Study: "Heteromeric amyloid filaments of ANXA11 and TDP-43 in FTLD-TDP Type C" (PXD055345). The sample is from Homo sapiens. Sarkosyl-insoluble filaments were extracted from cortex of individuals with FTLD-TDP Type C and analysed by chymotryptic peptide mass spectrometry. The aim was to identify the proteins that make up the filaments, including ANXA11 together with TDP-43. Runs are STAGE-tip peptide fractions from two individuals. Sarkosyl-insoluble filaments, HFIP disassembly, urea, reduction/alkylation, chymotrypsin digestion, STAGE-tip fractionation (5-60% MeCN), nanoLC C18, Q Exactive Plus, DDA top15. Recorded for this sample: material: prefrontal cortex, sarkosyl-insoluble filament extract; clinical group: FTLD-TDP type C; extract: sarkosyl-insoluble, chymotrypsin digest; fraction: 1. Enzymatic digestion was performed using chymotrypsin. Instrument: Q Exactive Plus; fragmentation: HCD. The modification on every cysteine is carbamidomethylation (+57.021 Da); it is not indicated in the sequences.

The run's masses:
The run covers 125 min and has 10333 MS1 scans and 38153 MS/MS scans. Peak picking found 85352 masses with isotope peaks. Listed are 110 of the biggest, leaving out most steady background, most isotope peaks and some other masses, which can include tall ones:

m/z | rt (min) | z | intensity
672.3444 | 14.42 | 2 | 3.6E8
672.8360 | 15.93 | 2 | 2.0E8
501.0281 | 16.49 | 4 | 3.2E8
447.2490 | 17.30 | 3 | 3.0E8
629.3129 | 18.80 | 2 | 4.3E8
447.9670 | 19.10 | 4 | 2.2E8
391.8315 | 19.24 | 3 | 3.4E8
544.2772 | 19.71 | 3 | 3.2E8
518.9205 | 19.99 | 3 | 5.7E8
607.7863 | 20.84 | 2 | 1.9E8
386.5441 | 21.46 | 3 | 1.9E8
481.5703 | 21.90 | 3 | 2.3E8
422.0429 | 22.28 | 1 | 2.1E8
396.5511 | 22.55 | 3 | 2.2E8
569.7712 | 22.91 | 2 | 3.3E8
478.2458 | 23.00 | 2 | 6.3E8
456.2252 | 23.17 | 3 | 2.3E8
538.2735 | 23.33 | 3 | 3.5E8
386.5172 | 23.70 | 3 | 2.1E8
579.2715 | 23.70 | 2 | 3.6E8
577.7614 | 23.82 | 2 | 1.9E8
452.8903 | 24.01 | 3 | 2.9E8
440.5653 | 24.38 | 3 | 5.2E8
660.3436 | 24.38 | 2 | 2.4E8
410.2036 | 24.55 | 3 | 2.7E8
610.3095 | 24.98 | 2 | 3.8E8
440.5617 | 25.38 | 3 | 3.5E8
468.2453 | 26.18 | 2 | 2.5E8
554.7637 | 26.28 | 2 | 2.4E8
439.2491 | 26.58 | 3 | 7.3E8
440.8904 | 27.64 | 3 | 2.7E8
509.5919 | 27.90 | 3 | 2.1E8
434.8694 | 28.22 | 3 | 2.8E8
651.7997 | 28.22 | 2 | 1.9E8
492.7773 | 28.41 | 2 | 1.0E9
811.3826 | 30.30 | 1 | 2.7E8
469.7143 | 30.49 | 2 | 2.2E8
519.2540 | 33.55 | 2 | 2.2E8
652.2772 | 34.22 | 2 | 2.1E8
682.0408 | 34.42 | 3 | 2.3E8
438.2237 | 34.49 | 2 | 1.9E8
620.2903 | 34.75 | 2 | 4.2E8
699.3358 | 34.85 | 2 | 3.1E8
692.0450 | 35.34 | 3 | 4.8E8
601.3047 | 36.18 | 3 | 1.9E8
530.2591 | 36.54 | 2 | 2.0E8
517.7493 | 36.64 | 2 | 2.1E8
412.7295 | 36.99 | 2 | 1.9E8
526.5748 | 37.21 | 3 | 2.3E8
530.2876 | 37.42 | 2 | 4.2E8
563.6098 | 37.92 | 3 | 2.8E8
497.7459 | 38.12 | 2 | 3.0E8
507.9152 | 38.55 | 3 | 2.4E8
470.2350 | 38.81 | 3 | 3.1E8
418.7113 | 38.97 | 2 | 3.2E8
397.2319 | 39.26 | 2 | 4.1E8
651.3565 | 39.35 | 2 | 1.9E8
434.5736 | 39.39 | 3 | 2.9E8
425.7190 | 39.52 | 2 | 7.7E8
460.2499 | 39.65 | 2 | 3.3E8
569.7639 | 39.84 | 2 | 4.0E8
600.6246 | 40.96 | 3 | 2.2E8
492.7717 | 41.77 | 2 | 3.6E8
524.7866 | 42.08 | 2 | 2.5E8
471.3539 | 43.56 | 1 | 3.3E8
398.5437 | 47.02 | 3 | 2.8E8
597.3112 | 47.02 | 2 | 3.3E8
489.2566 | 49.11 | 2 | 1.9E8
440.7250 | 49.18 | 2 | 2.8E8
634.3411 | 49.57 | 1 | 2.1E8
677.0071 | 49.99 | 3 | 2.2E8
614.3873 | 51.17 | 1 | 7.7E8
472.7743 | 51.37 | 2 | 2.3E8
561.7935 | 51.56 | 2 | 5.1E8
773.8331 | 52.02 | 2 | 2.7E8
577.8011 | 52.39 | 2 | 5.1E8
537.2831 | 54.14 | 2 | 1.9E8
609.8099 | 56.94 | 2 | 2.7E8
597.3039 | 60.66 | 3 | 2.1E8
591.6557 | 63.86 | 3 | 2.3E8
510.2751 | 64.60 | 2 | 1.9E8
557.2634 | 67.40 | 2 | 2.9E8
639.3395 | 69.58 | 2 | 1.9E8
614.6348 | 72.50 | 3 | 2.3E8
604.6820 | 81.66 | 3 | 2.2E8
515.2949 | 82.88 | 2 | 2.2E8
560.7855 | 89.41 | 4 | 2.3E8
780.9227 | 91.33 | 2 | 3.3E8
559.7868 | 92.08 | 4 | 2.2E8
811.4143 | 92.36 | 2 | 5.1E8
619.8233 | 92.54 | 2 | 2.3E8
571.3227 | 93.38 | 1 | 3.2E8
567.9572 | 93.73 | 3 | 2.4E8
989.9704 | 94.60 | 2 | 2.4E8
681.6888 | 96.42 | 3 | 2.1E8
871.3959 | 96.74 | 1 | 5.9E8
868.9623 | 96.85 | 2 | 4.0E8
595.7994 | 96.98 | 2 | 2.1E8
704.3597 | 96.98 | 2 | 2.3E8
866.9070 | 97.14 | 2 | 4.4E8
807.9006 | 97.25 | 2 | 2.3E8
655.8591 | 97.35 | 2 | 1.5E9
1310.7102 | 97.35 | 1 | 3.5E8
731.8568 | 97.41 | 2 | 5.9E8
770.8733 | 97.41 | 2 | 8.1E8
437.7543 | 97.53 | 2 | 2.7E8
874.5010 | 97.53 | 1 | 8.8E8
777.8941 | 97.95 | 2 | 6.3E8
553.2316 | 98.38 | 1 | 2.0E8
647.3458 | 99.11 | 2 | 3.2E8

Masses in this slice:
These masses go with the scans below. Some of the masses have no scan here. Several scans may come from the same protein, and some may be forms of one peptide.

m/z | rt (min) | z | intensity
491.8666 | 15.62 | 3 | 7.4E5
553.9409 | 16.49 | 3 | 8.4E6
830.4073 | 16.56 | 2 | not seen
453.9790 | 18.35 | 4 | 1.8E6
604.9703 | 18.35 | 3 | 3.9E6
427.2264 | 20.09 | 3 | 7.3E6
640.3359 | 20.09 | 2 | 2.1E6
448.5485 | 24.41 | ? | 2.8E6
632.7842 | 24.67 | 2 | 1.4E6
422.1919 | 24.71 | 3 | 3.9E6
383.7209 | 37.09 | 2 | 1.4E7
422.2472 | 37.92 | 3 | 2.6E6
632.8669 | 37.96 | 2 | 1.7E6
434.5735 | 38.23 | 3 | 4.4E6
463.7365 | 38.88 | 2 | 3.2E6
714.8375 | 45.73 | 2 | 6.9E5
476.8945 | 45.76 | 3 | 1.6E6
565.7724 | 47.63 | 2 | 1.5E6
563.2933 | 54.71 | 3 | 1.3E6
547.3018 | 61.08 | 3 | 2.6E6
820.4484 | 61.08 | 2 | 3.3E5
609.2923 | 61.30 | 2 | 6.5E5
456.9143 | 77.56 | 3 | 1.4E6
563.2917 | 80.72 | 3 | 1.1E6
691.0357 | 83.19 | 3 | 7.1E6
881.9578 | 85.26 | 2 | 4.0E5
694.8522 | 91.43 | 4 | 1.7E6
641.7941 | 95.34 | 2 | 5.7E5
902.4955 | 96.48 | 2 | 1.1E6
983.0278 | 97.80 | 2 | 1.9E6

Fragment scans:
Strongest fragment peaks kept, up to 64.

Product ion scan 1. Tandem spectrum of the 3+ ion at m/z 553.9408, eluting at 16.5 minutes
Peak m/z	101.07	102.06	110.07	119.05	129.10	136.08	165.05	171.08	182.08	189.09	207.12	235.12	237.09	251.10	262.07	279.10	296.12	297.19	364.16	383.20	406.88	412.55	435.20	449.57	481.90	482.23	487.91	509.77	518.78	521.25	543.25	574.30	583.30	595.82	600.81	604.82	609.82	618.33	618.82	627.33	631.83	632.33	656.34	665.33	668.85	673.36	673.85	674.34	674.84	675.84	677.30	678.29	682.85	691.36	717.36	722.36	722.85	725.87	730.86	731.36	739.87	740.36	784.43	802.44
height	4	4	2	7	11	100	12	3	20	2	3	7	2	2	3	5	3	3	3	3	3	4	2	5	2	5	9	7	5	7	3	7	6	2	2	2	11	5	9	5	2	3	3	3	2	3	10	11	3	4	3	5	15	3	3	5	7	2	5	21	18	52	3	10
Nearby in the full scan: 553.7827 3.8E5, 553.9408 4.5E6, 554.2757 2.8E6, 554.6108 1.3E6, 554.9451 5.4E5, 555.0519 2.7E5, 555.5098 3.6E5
Ion assignments: y1 +Y (182.08), y2 +N (296.12), b6 (674.34), b7 +K (802.44), b9++ +PH (518.78), b10++ +E (583.30), b11++ +A (618.82), b12++ +Q (682.85), b13++ +N (739.87), y2-NH3 (279.10), b5-H2O (543.25), b6-H2O (656.34), b7-H2O (784.43), b9-H2O++ (509.77), b10-H2O++ (574.30), b11-H2O++ (609.82), b12-H2O++ (673.85), b13-H2O++ (730.86), b13-NH3++ (731.36), a1 (102.06), a2 (189.09), internal PH-CO (207.12), internal PH (235.12), internal PHE (364.16), internal PHEA (435.20), internal PHEAQN (677.30), imm(Q) (101.07), imm(H) (110.07), imm(Y) (136.08)
Possible peptides: {"ESSTRLKPHEAQNY": "secure"}
Protein: Transmembrane protein 163 (TMEM163, Q8TC26)

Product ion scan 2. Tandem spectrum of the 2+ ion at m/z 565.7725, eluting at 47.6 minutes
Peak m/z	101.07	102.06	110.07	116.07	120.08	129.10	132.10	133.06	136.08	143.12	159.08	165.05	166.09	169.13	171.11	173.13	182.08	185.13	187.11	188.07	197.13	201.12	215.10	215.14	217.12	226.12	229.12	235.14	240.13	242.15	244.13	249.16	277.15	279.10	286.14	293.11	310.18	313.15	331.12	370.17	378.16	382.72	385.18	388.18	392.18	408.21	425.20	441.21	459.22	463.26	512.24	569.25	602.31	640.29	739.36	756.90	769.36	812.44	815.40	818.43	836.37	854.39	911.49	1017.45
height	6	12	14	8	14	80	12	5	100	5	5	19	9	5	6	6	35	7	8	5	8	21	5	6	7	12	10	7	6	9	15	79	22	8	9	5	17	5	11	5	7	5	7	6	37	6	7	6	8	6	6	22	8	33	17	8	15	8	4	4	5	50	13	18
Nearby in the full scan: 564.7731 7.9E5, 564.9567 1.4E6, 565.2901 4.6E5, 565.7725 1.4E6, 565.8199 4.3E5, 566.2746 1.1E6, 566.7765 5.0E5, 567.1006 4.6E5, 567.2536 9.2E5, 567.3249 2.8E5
Ion assignments: y1 +Y (182.08), y2 +K (310.18), y3 +D (425.20), y4 +S (512.24), y5 +G (569.25), y6 +A (640.29), y7 +V (739.36), y8 +D (854.39), y9 +Y (1017.45), b2 +LY (277.15), b3 +D (392.18), y8-H2O (836.37), a2 (249.16), internal VA-CO (143.12), internal VA (171.11), internal DV-CO (187.11), internal DV (215.10), internal DK (244.13), internal YD (279.10), internal DVA (286.14), internal AGSD (331.12), internal YDV (378.16), internal GSDK (388.18), imm(Y) (136.08)
Possible peptides: {"LYDVAGSDKY": "secure"}
Protein: Phospholipase A and acyltransferase 3 (PLAAT3, P53816)

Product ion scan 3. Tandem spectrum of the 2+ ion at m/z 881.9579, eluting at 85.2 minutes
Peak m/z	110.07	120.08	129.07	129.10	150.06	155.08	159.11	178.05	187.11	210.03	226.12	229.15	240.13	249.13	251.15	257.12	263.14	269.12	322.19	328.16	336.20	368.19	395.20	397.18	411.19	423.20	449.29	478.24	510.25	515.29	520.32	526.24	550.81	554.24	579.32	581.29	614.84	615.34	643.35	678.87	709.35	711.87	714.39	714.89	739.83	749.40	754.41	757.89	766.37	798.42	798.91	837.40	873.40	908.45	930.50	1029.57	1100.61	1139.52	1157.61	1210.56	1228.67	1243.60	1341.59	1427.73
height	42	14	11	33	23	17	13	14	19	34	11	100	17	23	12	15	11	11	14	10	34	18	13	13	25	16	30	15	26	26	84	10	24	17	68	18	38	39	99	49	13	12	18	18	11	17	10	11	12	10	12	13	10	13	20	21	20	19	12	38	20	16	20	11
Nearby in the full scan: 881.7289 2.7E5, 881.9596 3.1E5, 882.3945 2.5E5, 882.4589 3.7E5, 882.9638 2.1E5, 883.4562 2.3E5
Ion assignments: y1 +M (150.06), y2 +V (249.13), y14 (1243.60), y16 +LA (1427.73), b3 +VVH (336.20), b4 +L (449.29), b5 +A (520.32), b9 (930.50), b10 +V (1029.57), b10++ (515.29), b11 +A (1100.61), b11++ (550.81), b12++ +G (579.32), b13 +A (1228.67), b13++ (614.84), b14++ +G (643.35), b15++ +A (678.87), b16++ +A (714.39), internal AG (129.07), internal SV-CO (159.11), internal SV (187.11), internal HL (251.15), internal AGAG (257.12), internal HLA (322.19), internal PPSE (411.19), internal PPSEV (510.25), internal PPSEVA (581.29), imm(H) (110.07), b13++ isotope (615.34), b16++ isotope (714.89)
Possible peptides: {"VVHLAPPSEVAGAGAASVM": "secure"}
Protein: Phospholipase A and acyltransferase 3 (PLAAT3, P53816)

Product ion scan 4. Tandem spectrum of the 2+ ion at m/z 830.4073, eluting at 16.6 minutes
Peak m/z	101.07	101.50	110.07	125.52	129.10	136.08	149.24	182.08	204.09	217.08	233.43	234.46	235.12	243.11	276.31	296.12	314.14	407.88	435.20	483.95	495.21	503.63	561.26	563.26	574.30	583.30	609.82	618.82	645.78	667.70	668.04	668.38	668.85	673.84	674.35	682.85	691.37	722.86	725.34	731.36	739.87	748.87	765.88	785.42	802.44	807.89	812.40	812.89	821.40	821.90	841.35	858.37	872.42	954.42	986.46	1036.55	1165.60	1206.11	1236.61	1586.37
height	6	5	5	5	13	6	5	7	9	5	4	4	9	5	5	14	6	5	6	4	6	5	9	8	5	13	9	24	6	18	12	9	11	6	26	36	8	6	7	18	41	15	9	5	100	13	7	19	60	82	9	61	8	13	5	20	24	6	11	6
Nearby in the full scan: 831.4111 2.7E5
Same neutral mass as scan 1, in a different charge state and at about the same time. Recurring here: that scan's b6, b7, b10++, b11++, b12++, b13++, y1 and y2.
Ion assignments: y1 +Y (182.08), y2 +N (296.12), y4 +AQ (495.21), y7 +PHE (858.37), y8 +K (986.46), y13++ (765.88), b2 +ES (217.08), b5 +STR (561.26), b6 +L (674.35), b7 +K (802.44), b9 +PH (1036.55), b10 +E (1165.60), b10++ (583.30), b11++ +A (618.82), b12++ +Q (682.85), b13++ +N (739.87), y7-NH3 (841.35), b7-NH3 (785.42), b10-H2O++ (574.30), b11-H2O++ (609.82), b12-H2O++ (673.84), b13-NH3++ (731.36), precursor-H2O++ (821.40), precursor-NH3++ (821.90), internal PH (235.12), internal QN (243.11), internal AQN (314.14), internal PHEA (435.20), internal PHEAQ (563.26), imm(Q) (101.07), imm(H) (110.07), imm(Y) (136.08)
Possible peptides: {"ESSTRLKPHEAQNY": "secure"}
Protein: Transmembrane protein 163 (TMEM163, Q8TC26)

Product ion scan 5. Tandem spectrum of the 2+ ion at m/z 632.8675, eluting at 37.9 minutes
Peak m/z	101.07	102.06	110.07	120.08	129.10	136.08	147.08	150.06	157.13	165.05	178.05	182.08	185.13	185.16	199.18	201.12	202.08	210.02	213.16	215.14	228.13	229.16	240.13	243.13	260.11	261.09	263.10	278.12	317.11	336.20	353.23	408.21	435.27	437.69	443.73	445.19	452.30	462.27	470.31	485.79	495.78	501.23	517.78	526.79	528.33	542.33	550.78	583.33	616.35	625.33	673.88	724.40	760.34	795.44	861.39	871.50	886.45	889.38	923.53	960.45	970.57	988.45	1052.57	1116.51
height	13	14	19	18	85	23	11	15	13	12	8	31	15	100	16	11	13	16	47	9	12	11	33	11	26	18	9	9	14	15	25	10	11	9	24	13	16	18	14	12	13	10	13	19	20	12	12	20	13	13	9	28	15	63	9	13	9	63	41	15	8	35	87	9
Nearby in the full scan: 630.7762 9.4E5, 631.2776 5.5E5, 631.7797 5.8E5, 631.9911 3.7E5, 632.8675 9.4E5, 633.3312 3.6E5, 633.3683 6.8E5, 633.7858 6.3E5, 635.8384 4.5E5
Ion assignments: y1 +Y (182.08), y5 (625.33), y6 +V (724.40), y7 +A (795.44), y8 +K (923.53), y8++ (462.27), y9 +E (1052.57), y9++ (526.79), y10++ +I (583.33), b2 +VI (213.16), b9 (970.57), b9++ (485.79), b10++ +I (542.33), y9-H2O++ (517.78), a2 (185.16), imm(E) (102.06), imm(Y) (136.08)
Possible peptides: {"VIEKAVRSSIY": "secure"}
Protein: 2-hydroxyacyl-CoA lyase 1 (HACL1, Q9UJ83)

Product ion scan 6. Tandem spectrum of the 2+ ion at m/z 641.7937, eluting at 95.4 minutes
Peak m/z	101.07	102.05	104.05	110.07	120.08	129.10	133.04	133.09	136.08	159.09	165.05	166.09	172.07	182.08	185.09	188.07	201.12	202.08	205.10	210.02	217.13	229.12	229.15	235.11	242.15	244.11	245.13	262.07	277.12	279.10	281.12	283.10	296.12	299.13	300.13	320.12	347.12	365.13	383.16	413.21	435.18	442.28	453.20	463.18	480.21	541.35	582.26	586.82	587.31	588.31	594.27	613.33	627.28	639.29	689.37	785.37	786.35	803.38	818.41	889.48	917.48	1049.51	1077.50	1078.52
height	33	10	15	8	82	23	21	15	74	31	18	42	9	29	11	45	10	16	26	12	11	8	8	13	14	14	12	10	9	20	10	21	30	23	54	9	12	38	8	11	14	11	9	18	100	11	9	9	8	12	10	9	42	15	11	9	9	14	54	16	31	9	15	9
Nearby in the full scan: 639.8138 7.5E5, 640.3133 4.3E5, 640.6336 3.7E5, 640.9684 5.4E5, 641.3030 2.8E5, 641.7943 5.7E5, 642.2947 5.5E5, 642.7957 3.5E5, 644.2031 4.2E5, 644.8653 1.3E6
Ion assignments: y1 +Y (182.08), y2 +N (296.12), y3 +S (383.16), y4 +P (480.21), y5 +F (627.28), b2 +NG (172.07), b3 +Q (300.13), b4 +I (413.21), b7 +GWF (803.38), y2-NH3 (279.10), y4-NH3 (463.18), b3-NH3 (283.10), b5-NH3 (453.20), b6-NH3 (639.29), b7-H2O (785.37), b7-NH3 (786.35), internal PS (185.09), internal SN (202.08), internal FP-CO (217.13), internal QI (242.15), internal GW (244.11), internal FP (245.13), internal PSN-H2O (281.12), internal PSN (299.13), imm(Q) (101.07), imm(F) (120.08), imm(Y) (136.08), imm(W) (159.09)
Possible peptides: {"NGQIGWFPSNY": "secure"}
Protein: Cytoplasmic protein NCK2 (NCK2, O43639)

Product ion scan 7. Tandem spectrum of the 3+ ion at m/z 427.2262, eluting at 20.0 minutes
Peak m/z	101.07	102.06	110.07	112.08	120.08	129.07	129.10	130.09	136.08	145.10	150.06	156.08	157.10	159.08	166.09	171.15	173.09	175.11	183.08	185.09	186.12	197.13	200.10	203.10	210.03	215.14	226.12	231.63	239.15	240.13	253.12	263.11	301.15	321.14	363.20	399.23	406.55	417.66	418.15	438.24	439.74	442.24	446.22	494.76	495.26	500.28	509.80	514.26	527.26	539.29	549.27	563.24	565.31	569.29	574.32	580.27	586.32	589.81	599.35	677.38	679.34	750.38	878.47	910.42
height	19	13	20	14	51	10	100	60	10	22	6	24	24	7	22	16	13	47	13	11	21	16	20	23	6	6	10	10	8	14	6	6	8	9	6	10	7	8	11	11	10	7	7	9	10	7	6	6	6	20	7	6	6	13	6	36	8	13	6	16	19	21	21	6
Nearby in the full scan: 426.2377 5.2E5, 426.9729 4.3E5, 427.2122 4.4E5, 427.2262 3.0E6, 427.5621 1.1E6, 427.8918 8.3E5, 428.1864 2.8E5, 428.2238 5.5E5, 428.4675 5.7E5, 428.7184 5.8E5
Ion assignments: y1 +F (166.09), y5 (580.27), y6 +V (679.34), y7 +A (750.38), y8 +K (878.47), y8++ (439.74), y10++ +AQ (539.29), y11++ +T (589.81), b2 +TT (203.10), y2-NH3 (263.11), y9-H2O++ (494.76), y9-NH3++ (495.26), b2-H2O (185.09), a2 (175.11), internal TAQ (301.15), internal AQKA (399.23), imm(Q) (101.07), imm(F) (120.08)
Possible peptides: {"TTAQKAVGKDNF": "secure"}
Protein: Dihydropyrimidinase-related protein 4 (DPYSL4, O14531)

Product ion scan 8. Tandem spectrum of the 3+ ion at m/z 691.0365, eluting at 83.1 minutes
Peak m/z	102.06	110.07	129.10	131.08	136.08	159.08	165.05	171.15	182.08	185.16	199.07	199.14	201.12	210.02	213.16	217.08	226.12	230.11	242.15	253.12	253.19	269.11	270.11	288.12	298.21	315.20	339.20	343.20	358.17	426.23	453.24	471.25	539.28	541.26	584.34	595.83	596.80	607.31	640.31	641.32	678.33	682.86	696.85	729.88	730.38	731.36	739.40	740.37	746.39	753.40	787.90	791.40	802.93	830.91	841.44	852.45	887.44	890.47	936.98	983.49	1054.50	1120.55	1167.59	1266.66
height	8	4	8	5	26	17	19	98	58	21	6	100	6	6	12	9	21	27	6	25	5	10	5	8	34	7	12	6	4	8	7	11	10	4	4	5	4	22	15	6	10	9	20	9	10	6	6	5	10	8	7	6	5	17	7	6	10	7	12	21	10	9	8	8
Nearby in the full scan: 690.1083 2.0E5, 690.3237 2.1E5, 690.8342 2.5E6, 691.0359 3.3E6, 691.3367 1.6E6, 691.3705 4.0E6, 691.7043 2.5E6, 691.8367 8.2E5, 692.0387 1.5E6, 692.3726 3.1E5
Ion assignments: y1 +Y (182.08), y2 +S (269.11), y5 +PQI (607.31), y9 (983.49), y10 +H (1120.55), y14++ (729.88), y16++ +SD (830.91), y17++ +L (887.44), y18++ +V (936.98), b2 +VV (199.14), b3 +V (298.21), a2 (171.15), internal VL-CO (185.16), internal LS (201.12), internal VL (213.16), internal PQ (226.12), internal QI (242.15), internal DGP (270.11), internal PQI (339.20), internal PQIS (426.23), imm(H) (110.07), imm(Y) (136.08), y14++ isotope (730.38)
Possible peptides: {"VVVLSDGPALHPAHAPQISY": "probable"}
Protein: Cytoplasmic protein NCK2 (NCK2, O43639)

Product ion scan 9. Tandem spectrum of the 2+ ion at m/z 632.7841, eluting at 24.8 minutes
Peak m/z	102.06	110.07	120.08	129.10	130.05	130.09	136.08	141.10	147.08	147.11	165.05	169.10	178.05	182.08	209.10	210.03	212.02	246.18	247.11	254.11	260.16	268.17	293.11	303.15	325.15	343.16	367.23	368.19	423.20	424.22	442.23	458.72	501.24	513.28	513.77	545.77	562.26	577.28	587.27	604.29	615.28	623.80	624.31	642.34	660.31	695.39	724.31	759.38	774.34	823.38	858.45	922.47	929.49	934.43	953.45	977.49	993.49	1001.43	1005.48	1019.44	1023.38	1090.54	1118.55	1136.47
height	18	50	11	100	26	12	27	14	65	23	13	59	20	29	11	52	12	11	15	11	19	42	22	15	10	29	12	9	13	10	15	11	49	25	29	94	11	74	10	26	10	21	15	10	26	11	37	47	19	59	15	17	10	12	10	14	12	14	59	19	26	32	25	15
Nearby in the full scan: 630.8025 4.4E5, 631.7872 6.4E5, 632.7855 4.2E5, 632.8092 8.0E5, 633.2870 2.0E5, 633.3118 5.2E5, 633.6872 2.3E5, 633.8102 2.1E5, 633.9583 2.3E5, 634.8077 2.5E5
Ion assignments: y2 +HF (303.15), y8 (1023.38), y9 +L (1136.47), imm(E) (102.06), imm(H) (110.07), imm(F) (120.08)
Possible peptides: {"KLTSENCEHF": "probable"}
Protein: Phospholipase A and acyltransferase 3 (PLAAT3, P53816)

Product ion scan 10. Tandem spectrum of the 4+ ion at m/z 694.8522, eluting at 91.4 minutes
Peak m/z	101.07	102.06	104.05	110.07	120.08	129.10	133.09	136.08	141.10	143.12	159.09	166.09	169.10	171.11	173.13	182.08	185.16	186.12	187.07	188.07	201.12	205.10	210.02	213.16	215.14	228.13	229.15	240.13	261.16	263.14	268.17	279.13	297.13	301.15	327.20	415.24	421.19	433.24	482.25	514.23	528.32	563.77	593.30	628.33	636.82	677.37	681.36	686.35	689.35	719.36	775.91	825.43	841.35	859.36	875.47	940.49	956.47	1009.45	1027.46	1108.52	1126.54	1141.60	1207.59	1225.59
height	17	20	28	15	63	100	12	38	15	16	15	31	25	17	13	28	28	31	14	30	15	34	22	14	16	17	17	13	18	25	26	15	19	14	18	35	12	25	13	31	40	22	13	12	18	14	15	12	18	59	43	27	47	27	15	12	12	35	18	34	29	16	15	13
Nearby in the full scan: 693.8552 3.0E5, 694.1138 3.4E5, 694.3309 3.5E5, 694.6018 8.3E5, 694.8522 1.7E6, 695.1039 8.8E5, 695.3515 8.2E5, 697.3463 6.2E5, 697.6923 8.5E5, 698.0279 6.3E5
Ion assignments: y1 +F (166.09), y2 +M (297.13), y4 +GK (482.25), y13++ (719.36), y14++ +I (775.91), y15++ +V (825.43), b2 +EG (187.07), b8 (859.36), b10 +PA (1027.46), b10++ (514.23), b11 +V (1126.54), b11++ (563.77), b12 +V (1225.59), b8-H2O (841.35), b8-H2O++ (421.19), b10-H2O (1009.45), b11-H2O (1108.52), b12-H2O (1207.59), a1 (102.06), internal APA (240.13), internal PAV (268.17), internal DGK (301.15), imm(Q) (101.07), imm(M) (104.05), imm(F) (120.08)
Possible peptides: {"EGVECRGAPAVVISQGRVALEDGKMF picked at isotope +1": "probable"}
Protein: Dihydropyrimidinase-related protein 4 (DPYSL4, O14531)

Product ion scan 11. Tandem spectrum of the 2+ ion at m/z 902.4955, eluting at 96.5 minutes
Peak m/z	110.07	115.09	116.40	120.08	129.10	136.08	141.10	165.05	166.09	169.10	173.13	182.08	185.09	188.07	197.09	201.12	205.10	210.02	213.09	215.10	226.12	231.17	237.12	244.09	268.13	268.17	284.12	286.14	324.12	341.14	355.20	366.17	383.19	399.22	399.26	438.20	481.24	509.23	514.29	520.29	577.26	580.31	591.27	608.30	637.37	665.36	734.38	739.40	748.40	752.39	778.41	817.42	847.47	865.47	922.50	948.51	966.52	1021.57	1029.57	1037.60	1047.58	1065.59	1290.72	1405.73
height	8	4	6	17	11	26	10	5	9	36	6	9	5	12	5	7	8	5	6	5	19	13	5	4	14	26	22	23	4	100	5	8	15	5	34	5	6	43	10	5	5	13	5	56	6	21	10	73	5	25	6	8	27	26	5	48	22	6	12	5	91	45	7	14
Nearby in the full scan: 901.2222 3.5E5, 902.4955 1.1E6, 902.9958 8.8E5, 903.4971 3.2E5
Ion assignments: y2 +VL (231.17), y4 +PA (399.26), y5 +D (514.29), y7 +PQ (739.40), b2 +SI (201.12), b6 (665.36), b7 +S (752.39), b8 +I (865.47), b9 +T (966.52), b10 +V (1065.59), b13 +PQD (1405.73), b7-H2O (734.38), b8-H2O (847.47), b9-H2O (948.51), b10-H2O (1047.58), b15-H2O++ (778.41), a2 (173.13), a6 (637.37), internal PA-CO (141.10), internal PA (169.10), internal DP-CO (185.09), internal DP (213.09), internal VD (215.10), internal PQ (226.12), internal QD (244.09), internal PAV (268.17), internal DPA (284.12), internal PQD (341.14), internal DPAV (383.19), internal PQDP (438.20), internal PQDPA (509.23), internal PQDPAV (608.30), imm(H) (110.07)
Possible peptides: {"SIVDLHSITVPQDPAVL": "secure"}
Protein: Tryptophan--tRNA ligase, mitochondrial (WARS2, Q9UGM6)

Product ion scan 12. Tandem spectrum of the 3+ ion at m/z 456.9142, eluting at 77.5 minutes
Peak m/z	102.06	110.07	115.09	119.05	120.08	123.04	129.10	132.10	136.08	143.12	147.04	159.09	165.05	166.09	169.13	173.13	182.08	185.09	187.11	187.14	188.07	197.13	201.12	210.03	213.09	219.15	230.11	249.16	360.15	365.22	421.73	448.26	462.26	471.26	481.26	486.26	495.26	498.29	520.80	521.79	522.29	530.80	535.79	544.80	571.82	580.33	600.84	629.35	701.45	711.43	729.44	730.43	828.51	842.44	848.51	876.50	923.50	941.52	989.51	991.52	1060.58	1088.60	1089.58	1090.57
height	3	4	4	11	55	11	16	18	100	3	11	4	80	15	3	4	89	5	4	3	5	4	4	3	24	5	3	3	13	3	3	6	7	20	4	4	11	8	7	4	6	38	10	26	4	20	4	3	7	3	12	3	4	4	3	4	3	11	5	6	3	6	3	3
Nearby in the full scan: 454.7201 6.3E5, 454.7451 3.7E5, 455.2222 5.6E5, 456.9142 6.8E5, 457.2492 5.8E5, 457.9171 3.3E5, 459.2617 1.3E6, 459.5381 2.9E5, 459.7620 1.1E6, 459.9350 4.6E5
Ion assignments: y1 +Y (182.08), b2 +VP (197.13), b6 (729.44), b6++ (365.22), b8 +PD (941.52), b8++ (471.26), b9 +F (1088.60), b9++ (544.80), b6-H2O (711.43), b8-H2O (923.50), b8-H2O++ (462.26), b9-H2O++ (535.79), a2 (169.13), a6 (701.45), internal PD-CO (185.09), internal PD (213.09), internal FPD (360.15), imm(F) (120.08), imm(Y) (136.08)
Possible peptides: {"VPRKTFPDFVY": "probable"}
Protein: Dihydropyrimidinase-related protein 4 (DPYSL4, O14531)

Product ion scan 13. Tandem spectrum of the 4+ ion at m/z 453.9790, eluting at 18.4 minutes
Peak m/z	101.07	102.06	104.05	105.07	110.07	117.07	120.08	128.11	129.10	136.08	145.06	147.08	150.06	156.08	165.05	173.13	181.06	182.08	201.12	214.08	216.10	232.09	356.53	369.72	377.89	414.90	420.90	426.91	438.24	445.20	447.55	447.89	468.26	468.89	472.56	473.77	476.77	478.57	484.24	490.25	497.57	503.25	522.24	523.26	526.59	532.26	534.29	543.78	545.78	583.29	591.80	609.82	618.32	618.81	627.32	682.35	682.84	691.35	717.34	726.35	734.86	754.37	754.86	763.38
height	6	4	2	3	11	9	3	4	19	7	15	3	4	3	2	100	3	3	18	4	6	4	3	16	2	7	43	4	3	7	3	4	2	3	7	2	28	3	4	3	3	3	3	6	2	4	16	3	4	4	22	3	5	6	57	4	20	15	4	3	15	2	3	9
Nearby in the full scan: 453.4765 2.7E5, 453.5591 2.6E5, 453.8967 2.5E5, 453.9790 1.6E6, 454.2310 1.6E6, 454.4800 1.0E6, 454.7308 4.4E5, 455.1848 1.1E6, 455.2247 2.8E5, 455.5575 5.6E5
Ion assignments: y1 +Q (147.08), y8++ (476.77), y9++ +D (534.29), y9+++ (356.53), y10++ +D (591.80), y11++ +A (627.32), y12++ +Q (691.35), y13++ +S (734.86), y13+++ (490.25), y14++ +G (763.38), b2 +SL (201.12), y8-NH3++ (468.26), y10-NH3++ (583.29), y11-H2O++ (618.32), y11-NH3++ (618.81), y12-H2O++ (682.35), y12-NH3++ (682.84), y13-NH3++ (726.35), y14-H2O++ (754.37), y14-NH3++ (754.86), a2 (173.13), internal SG-CO (117.07), internal SG (145.06), internal SGS-H2O (214.08), internal SQ (216.10), internal SGS (232.09), imm(Q) (101.07), imm(H) (110.07)
Possible peptides: {"SLSGSQADDHIARRTAQ": "secure"}
Protein: Dihydropyrimidinase-related protein 4 (DPYSL4, O14531)

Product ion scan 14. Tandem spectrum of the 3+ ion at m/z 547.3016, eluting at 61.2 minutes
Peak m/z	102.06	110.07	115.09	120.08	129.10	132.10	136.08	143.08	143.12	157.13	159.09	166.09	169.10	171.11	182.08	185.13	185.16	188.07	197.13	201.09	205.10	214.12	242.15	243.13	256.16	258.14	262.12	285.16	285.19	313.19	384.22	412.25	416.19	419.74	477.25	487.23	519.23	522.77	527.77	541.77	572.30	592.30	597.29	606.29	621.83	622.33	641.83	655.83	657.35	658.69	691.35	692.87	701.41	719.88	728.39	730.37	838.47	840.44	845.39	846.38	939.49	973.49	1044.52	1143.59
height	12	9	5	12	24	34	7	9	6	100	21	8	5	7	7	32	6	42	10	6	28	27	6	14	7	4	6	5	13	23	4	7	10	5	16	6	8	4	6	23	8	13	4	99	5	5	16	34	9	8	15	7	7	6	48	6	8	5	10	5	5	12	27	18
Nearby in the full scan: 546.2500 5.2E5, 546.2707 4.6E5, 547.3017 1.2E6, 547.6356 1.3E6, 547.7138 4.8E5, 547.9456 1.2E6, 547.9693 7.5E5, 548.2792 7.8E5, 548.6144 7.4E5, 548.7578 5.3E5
Ion assignments: y1 +W (205.10), y4 +PGQ (487.23), y6 +RS (730.37), y7 +D (845.39), y8 +K (973.49), y9 +A (1044.52), y9++ (522.77), y10 +V (1143.59), y10++ (572.30), y11++ +V (621.83), y12++ +A (657.35), y13++ +A (692.87), y14++ +A (728.39), b2 +AI (185.13), b3 +A (256.16), y14-NH3++ (719.88), a2 (157.13), internal AAA (214.12), internal AAV (242.15), internal AAAV (313.19), imm(W) (159.09)
Possible peptides: {"AIAAAVVAKDRSPGQW": "secure"}
Protein: 2-hydroxyacyl-CoA lyase 1 (HACL1, Q9UJ83)

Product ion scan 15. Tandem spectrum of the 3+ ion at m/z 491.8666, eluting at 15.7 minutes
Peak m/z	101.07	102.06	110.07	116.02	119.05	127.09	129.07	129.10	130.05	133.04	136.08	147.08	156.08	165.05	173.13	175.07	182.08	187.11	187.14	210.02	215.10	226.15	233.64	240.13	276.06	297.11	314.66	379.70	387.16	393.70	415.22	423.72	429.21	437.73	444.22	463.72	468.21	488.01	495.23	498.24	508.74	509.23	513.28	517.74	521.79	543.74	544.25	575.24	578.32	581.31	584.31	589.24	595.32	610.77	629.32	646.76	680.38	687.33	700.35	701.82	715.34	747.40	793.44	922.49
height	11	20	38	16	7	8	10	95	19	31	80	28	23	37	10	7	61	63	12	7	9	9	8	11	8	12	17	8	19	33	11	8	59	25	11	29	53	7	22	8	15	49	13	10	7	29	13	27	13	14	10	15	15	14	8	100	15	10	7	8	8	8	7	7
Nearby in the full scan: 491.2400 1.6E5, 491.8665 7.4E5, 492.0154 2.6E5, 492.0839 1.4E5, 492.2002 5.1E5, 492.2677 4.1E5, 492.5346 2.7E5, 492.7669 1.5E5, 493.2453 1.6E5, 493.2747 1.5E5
Ion assignments: y1 +Y (182.08), y2 +D (297.11), b5++ (314.66), b6 +S (715.34), b7++ +A (393.70), b8++ +A (429.21), b9++ +C (509.23), b10++ +C (589.24), b11++ +D (646.76), imm(E) (102.06), imm(C(cam)) (133.04), imm(Y) (136.08)
Possible peptides: {"RERADSAACCDY": "secure"}
Protein: Dihydropyrimidinase-related protein 4 (DPYSL4, O14531)

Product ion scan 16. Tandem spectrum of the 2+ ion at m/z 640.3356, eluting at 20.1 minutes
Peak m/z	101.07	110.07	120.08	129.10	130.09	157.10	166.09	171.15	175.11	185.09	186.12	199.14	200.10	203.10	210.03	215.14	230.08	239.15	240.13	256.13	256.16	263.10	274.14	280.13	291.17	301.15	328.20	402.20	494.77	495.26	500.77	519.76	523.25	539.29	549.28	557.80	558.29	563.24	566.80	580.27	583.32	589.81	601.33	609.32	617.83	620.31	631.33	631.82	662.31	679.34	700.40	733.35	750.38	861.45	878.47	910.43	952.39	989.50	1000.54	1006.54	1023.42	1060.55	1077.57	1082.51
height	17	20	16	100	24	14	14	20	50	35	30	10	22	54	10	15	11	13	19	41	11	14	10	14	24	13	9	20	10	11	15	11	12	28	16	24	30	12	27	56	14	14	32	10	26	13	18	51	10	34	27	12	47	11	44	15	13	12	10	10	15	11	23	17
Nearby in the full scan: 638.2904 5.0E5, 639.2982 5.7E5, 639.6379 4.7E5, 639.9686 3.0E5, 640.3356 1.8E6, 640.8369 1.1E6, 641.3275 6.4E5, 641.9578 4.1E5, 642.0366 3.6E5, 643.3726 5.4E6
Same neutral mass as scan 7, in a different charge state and at about the same time. Shared peaks include scan 7's b2, y1, y5, y6, y7, y8, y10++ and y11++.
Ion assignments: y1 +F (166.09), y2 +N (280.13), y4 +KD (523.25), y5 +G (580.27), y6 +V (679.34), y7 +A (750.38), y8 +K (878.47), y10 +AQ (1077.57), y10++ (539.29), y11++ +T (589.81), b2 +TT (203.10), b3 +A (274.14), b4 +Q (402.20), b6 +KA (601.33), b7 +V (700.40), b10 +GKD (1000.54), b10++ (500.77), b11++ +N (557.80), y2-NH3 (263.10), y5-NH3 (563.24), y6-NH3 (662.31), y7-NH3 (733.35), y8-NH3 (861.45), y9-NH3 (989.50), y9-H2O++ (494.77), y9-NH3++ (495.26), y10-NH3 (1060.55), b2-H2O (185.09), b3-H2O (256.13), b6-H2O (583.32), b11-NH3++ (549.28), a2 (175.11), precursor-H2O++ (631.33), precursor-NH3++ (631.82), internal VG-CO (129.10), internal VG (157.10), internal GK (186.12), internal AQ (200.10), internal DN (230.08), internal TAQ (301.15), internal AQK (328.20), imm(Q) (101.07), imm(F) (120.08)
Possible peptides: {"TTAQKAVGKDNF": "secure"}
Protein: Dihydropyrimidinase-related protein 4 (DPYSL4, O14531)

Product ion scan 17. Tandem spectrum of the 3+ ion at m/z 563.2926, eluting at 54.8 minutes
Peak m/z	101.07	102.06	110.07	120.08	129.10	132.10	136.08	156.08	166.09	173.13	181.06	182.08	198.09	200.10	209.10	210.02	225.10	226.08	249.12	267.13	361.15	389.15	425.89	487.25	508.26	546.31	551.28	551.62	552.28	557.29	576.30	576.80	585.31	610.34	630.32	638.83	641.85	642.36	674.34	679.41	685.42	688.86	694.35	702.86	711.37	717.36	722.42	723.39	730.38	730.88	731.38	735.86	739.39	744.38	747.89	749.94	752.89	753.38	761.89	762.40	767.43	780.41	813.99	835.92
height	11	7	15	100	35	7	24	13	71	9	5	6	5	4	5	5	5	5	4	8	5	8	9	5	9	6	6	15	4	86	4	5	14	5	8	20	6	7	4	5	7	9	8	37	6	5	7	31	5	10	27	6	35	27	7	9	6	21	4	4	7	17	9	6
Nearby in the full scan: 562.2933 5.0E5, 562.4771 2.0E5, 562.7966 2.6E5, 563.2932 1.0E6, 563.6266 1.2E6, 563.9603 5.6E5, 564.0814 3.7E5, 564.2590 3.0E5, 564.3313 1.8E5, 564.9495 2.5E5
Ion assignments: y1 +F (166.09), y2 +T (267.13), y10++ (585.31), y11++ +L (641.85), y12++ +Y (723.39), y13++ +N (780.41), b12++ (711.37), b13++ +T (761.89), y2-H2O (249.12), y10-H2O++ (576.30), b2-H2O (225.10), b2-NH3 (226.08), b3-NH3 (389.15), b10-NH3++ (638.83), b12-NH3++ (702.86), b13-H2O++ (752.89), b13-NH3++ (753.38), a1 (101.07), precursor-H2O+++ (557.29), imm(H) (110.07), imm(F) (120.08), imm(Y) (136.08), y10-H2O++ isotope (576.80), b13++ isotope (762.40)
Possible peptides: {"QNYLPRHRLDAGTF": "probable"}
Protein: 2-hydroxyacyl-CoA lyase 1 (HACL1, Q9UJ83)

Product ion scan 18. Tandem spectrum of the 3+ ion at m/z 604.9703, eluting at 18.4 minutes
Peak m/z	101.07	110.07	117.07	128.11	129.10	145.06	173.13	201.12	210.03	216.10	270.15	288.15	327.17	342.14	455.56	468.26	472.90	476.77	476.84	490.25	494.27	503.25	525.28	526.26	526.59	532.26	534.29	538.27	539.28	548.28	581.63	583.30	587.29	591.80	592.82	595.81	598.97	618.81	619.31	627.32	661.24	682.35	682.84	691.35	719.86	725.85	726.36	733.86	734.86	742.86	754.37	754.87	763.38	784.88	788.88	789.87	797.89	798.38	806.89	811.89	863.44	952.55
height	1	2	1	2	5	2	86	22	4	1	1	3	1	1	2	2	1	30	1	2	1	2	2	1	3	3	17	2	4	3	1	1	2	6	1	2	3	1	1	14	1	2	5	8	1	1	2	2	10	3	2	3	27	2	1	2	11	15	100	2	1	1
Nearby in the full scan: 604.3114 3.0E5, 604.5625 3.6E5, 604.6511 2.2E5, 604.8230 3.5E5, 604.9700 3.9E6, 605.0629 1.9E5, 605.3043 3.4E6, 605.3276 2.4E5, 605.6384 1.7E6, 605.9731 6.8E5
The same neutral mass as scan 13, in a different charge state and at about the same time. Recurring here: scan 13's b2, y8++, y9++, y10++, y11++, y12++, y13++ and y14++.
Ion assignments: y8 (952.55), y8++ (476.77), y9++ +D (534.29), y10++ +D (591.80), y11++ +A (627.32), y12++ +Q (691.35), y13++ +S (734.86), y14++ +G (763.38), y15++ +S (806.89), y15+++ (538.27), y16++ +L (863.44), b2 +SL (201.12), b3 +S (288.15), y8-NH3++ (468.26), y9-H2O++ (525.28), y11-NH3++ (618.81), y12-H2O++ (682.35), y12-NH3++ (682.84), y13-NH3++ (726.36), y14-H2O++ (754.37), y14-NH3++ (754.87), y15-H2O++ (797.89), b3-H2O (270.15), b4-H2O (327.17), a2 (173.13), precursor-H2O+++ (598.97), internal SG-CO (117.07), internal SG (145.06), internal SQ (216.10), imm(Q) (101.07), imm(H) (110.07), y11-NH3++ isotope (619.31), y15-H2O++ isotope (798.38)
Possible peptides: {"SLSGSQADDHIARRTAQ": "secure"}
Protein: Dihydropyrimidinase-related protein 4 (DPYSL4, O14531)

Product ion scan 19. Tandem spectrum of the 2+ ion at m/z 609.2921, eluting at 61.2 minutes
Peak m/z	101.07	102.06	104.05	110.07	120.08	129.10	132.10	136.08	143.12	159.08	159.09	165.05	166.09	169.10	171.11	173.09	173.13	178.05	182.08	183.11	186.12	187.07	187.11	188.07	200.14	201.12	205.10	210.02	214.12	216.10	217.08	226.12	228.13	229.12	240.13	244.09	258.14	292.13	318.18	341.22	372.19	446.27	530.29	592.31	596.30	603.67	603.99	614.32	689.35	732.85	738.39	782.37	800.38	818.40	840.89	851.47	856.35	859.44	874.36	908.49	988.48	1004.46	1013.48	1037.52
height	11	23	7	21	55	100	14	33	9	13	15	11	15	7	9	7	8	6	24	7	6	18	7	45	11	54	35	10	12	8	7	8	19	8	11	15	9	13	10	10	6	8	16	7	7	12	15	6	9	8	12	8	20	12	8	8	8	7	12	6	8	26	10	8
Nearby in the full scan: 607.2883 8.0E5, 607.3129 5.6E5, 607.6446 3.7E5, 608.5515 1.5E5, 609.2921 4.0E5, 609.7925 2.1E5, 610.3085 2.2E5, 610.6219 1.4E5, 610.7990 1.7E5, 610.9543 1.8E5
Ion assignments: y1 +W (205.10), y2 +L (318.18), y3 +K (446.27), y5 +NE (689.35), y6 +E (818.40), y8 +GE (1004.46), b3 +GGV (214.12), b10 (1013.48), a3 (186.12), imm(E) (102.06), imm(W) (159.09)
Possible peptides: {"GGVGEENEKLW": "probable"}
Protein: Cytokine receptor-like factor 3 (CRLF3, Q8IUI8)

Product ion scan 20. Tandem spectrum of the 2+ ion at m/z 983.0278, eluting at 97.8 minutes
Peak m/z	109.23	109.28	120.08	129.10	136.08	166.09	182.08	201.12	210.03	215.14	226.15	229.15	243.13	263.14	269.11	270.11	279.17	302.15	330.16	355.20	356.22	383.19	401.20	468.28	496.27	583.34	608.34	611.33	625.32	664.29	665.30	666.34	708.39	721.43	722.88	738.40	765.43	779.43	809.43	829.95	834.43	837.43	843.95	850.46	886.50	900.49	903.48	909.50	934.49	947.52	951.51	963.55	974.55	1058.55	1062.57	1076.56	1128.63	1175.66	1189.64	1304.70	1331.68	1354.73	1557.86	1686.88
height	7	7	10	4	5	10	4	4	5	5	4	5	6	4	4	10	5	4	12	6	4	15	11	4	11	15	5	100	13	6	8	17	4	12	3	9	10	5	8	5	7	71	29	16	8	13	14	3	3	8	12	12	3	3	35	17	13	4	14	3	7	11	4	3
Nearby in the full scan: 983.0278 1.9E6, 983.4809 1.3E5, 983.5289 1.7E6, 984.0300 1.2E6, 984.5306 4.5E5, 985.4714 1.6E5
Ion assignments: y1 +F (166.09), y2 +I (279.17), y8 (903.48), y10 +PK (1128.63), y12 +PE (1354.73), b2 +[+42.0106]-MR (330.16), b3 +A (401.20), b5 +PI (611.33), b6 +P (708.39), b7 +E (837.43), b8 +P (934.49), b9 +K (1062.57), b12 +PGD (1331.68), b12++ (666.34), b13++ +L (722.88), b14 +I (1557.86), b14++ (779.43), b15 +E (1686.88), b15++ (843.95), b16++ +I (900.49), a5 (583.34), a7 (809.43), internal IE-CO (215.14), internal PK (226.15), internal IE (243.13), internal PGD (270.11), internal EPK (355.20), internal LIE (356.22), internal PGDL (383.19), internal PGDLI (496.27), internal PKPGDL (608.34), internal PGDLIE (625.32), imm(F) (120.08)
Possible peptides: {"[+42.0106]-MRAPIPEPKPGDLIEIF": "secure"}
Protein: Phospholipase A and acyltransferase 3 (PLAAT3, P53816)

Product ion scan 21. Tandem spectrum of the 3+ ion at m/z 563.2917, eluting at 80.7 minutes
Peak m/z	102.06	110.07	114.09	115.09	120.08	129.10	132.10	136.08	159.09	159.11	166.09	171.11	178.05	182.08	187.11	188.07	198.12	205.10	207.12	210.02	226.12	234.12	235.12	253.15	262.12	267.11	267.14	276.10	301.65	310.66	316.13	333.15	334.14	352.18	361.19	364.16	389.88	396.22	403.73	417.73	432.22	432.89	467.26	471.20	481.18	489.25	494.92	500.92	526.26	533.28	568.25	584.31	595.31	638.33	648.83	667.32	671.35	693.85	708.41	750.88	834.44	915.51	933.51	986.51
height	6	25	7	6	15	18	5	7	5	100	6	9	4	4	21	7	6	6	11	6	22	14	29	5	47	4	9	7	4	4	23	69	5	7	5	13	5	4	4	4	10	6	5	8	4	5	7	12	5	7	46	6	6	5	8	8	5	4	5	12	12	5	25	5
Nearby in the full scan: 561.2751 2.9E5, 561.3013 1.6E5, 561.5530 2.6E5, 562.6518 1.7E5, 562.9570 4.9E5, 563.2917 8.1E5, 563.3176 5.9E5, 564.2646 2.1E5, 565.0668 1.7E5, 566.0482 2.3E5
Ion assignments: y1 +W (205.10), y2 +E (334.14), y3 +H (471.20), y4 +P (568.25), y5 +V (667.32), y11++ (638.33), y13++ +PQ (750.88), y13+++ (500.92), b2 +SV (187.11), y2-H2O (316.13), y7-H2O++ (432.22), y12-NH3++ (693.85), a2 (159.11), internal PHE (364.16), internal PQIG (396.22), internal PQIGH (533.28), imm(E) (102.06), imm(H) (110.07), imm(W) (159.09)
Possible peptides: {"SVPQIGHSTLVPHEW picked at isotope +1": "secure"}
Protein: Cytokine receptor-like factor 3 (CRLF3, Q8IUI8)

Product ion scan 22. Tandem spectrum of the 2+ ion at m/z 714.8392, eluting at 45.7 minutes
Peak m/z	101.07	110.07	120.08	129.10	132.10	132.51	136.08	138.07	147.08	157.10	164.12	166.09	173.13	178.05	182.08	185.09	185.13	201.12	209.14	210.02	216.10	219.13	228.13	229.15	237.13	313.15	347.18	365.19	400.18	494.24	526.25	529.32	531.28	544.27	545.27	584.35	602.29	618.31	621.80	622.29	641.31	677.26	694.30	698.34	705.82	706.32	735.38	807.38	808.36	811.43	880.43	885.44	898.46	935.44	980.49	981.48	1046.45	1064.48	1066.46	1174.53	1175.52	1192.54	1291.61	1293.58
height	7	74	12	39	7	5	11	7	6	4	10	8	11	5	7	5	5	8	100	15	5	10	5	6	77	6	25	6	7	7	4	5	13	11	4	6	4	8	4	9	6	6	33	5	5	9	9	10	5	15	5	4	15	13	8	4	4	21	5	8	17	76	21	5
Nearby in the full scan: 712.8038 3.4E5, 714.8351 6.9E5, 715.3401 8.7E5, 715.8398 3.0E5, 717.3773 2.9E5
Ion assignments: y1 +F (166.09), y5 (694.30), y6 +L (807.38), y7 +Q (935.44), y8 +E (1064.48), y9 +Q (1192.54), y10 +V (1291.61), b2 +HV (237.13), b3 +Q (365.19), b4 +E (494.24), b5 +Q (622.29), b6 +L (735.38), y5-NH3 (677.26), y9-H2O (1174.53), y9-NH3 (1175.52), b3-H2O (347.18), a2 (209.14), precursor-NH3++ (706.32), internal VQ (228.13), imm(Q) (101.07), imm(H) (110.07), imm(F) (120.08)
Possible peptides: {"HVQEQLPRDCF": "secure"}
Protein: 2-hydroxyacyl-CoA lyase 1 (HACL1, Q9UJ83)

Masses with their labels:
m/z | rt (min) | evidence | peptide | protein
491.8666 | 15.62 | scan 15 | RERADSAACCDY | DPYSL4
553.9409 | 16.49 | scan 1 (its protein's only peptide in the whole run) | ESSTRLKPHEAQNY | TMEM163 (rests on one peptide)
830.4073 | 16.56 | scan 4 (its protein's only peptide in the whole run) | ESSTRLKPHEAQNY | TMEM163 (rests on one peptide)
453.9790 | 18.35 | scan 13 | SLSGSQADDHIARRTAQ | DPYSL4
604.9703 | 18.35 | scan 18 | SLSGSQADDHIARRTAQ | DPYSL4
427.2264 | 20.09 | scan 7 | TTAQKAVGKDNF | DPYSL4
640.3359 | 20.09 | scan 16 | TTAQKAVGKDNF | DPYSL4
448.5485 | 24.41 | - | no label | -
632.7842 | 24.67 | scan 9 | KLTSENCEHF | PLAAT3
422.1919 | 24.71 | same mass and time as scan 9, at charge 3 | KLTSENCEHF | PLAAT3
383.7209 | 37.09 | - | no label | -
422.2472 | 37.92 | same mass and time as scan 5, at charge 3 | VIEKAVRSSIY | HACL1
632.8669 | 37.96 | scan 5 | VIEKAVRSSIY | HACL1
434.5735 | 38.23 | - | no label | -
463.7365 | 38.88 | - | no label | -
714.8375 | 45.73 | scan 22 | HVQEQLPRDCF | HACL1
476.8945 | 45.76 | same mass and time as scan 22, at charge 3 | HVQEQLPRDCF | HACL1
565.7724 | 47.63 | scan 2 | LYDVAGSDKY | PLAAT3
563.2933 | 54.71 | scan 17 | QNYLPRHRLDAGTF | HACL1
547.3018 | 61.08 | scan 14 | AIAAAVVAKDRSPGQW | HACL1
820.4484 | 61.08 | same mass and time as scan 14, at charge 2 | AIAAAVVAKDRSPGQW | HACL1
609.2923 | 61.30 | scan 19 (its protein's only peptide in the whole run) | GGVGEENEKLW | CRLF3 (rests on one peptide)
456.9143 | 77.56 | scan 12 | VPRKTFPDFVY | DPYSL4
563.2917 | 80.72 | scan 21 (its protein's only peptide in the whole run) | SVPQIGHSTLVPHEW picked at isotope +1 | CRLF3 (rests on one peptide)
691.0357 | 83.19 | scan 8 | VVVLSDGPALHPAHAPQISY | NCK2
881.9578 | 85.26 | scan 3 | VVHLAPPSEVAGAGAASVM | PLAAT3
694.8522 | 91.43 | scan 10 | EGVECRGAPAVVISQGRVALEDGKMF picked at isotope +1 | DPYSL4
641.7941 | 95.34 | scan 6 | NGQIGWFPSNY | NCK2
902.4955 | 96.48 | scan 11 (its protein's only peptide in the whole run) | SIVDLHSITVPQDPAVL | WARS2 (rests on one peptide)
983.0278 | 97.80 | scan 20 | [+42.0106]-MRAPIPEPKPGDLIEIF | PLAAT3

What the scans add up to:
- Scans 2, 3, 9 and 20: 4 peptides of Phospholipase A and acyltransferase 3 (PLAAT3, P53816). These scans cover residues 1-17, 33-51, 65-74 and 107-116 of its 162 residues.
- Scans 5, 14, 17 and 22: 4 peptides of 2-hydroxyacyl-CoA lyase 1 (HACL1, Q9UJ83). These scans cover residues 150-160, 383-393, 410-423 and 433-448 of its 578 residues.
- Scans 6 and 8: 2 peptides of Cytoplasmic protein NCK2 (NCK2, O43639). These scans cover residues 154-164 and 252-271 of its 380 residues.
- Scans 7, 10, 12, 13, 15, 16 and 18: 5 peptides of Dihydropyrimidinase-related protein 4 (DPYSL4, O14531). These scans cover residues 124-135, 337-348, 435-460, 469-479 and 540-556 of its 572 residues.
- Scans 19 and 21: 2 peptides of Cytokine receptor-like factor 3 (CRLF3, Q8IUI8). These scans cover residues 119-129 and 263-277 of its 442 residues.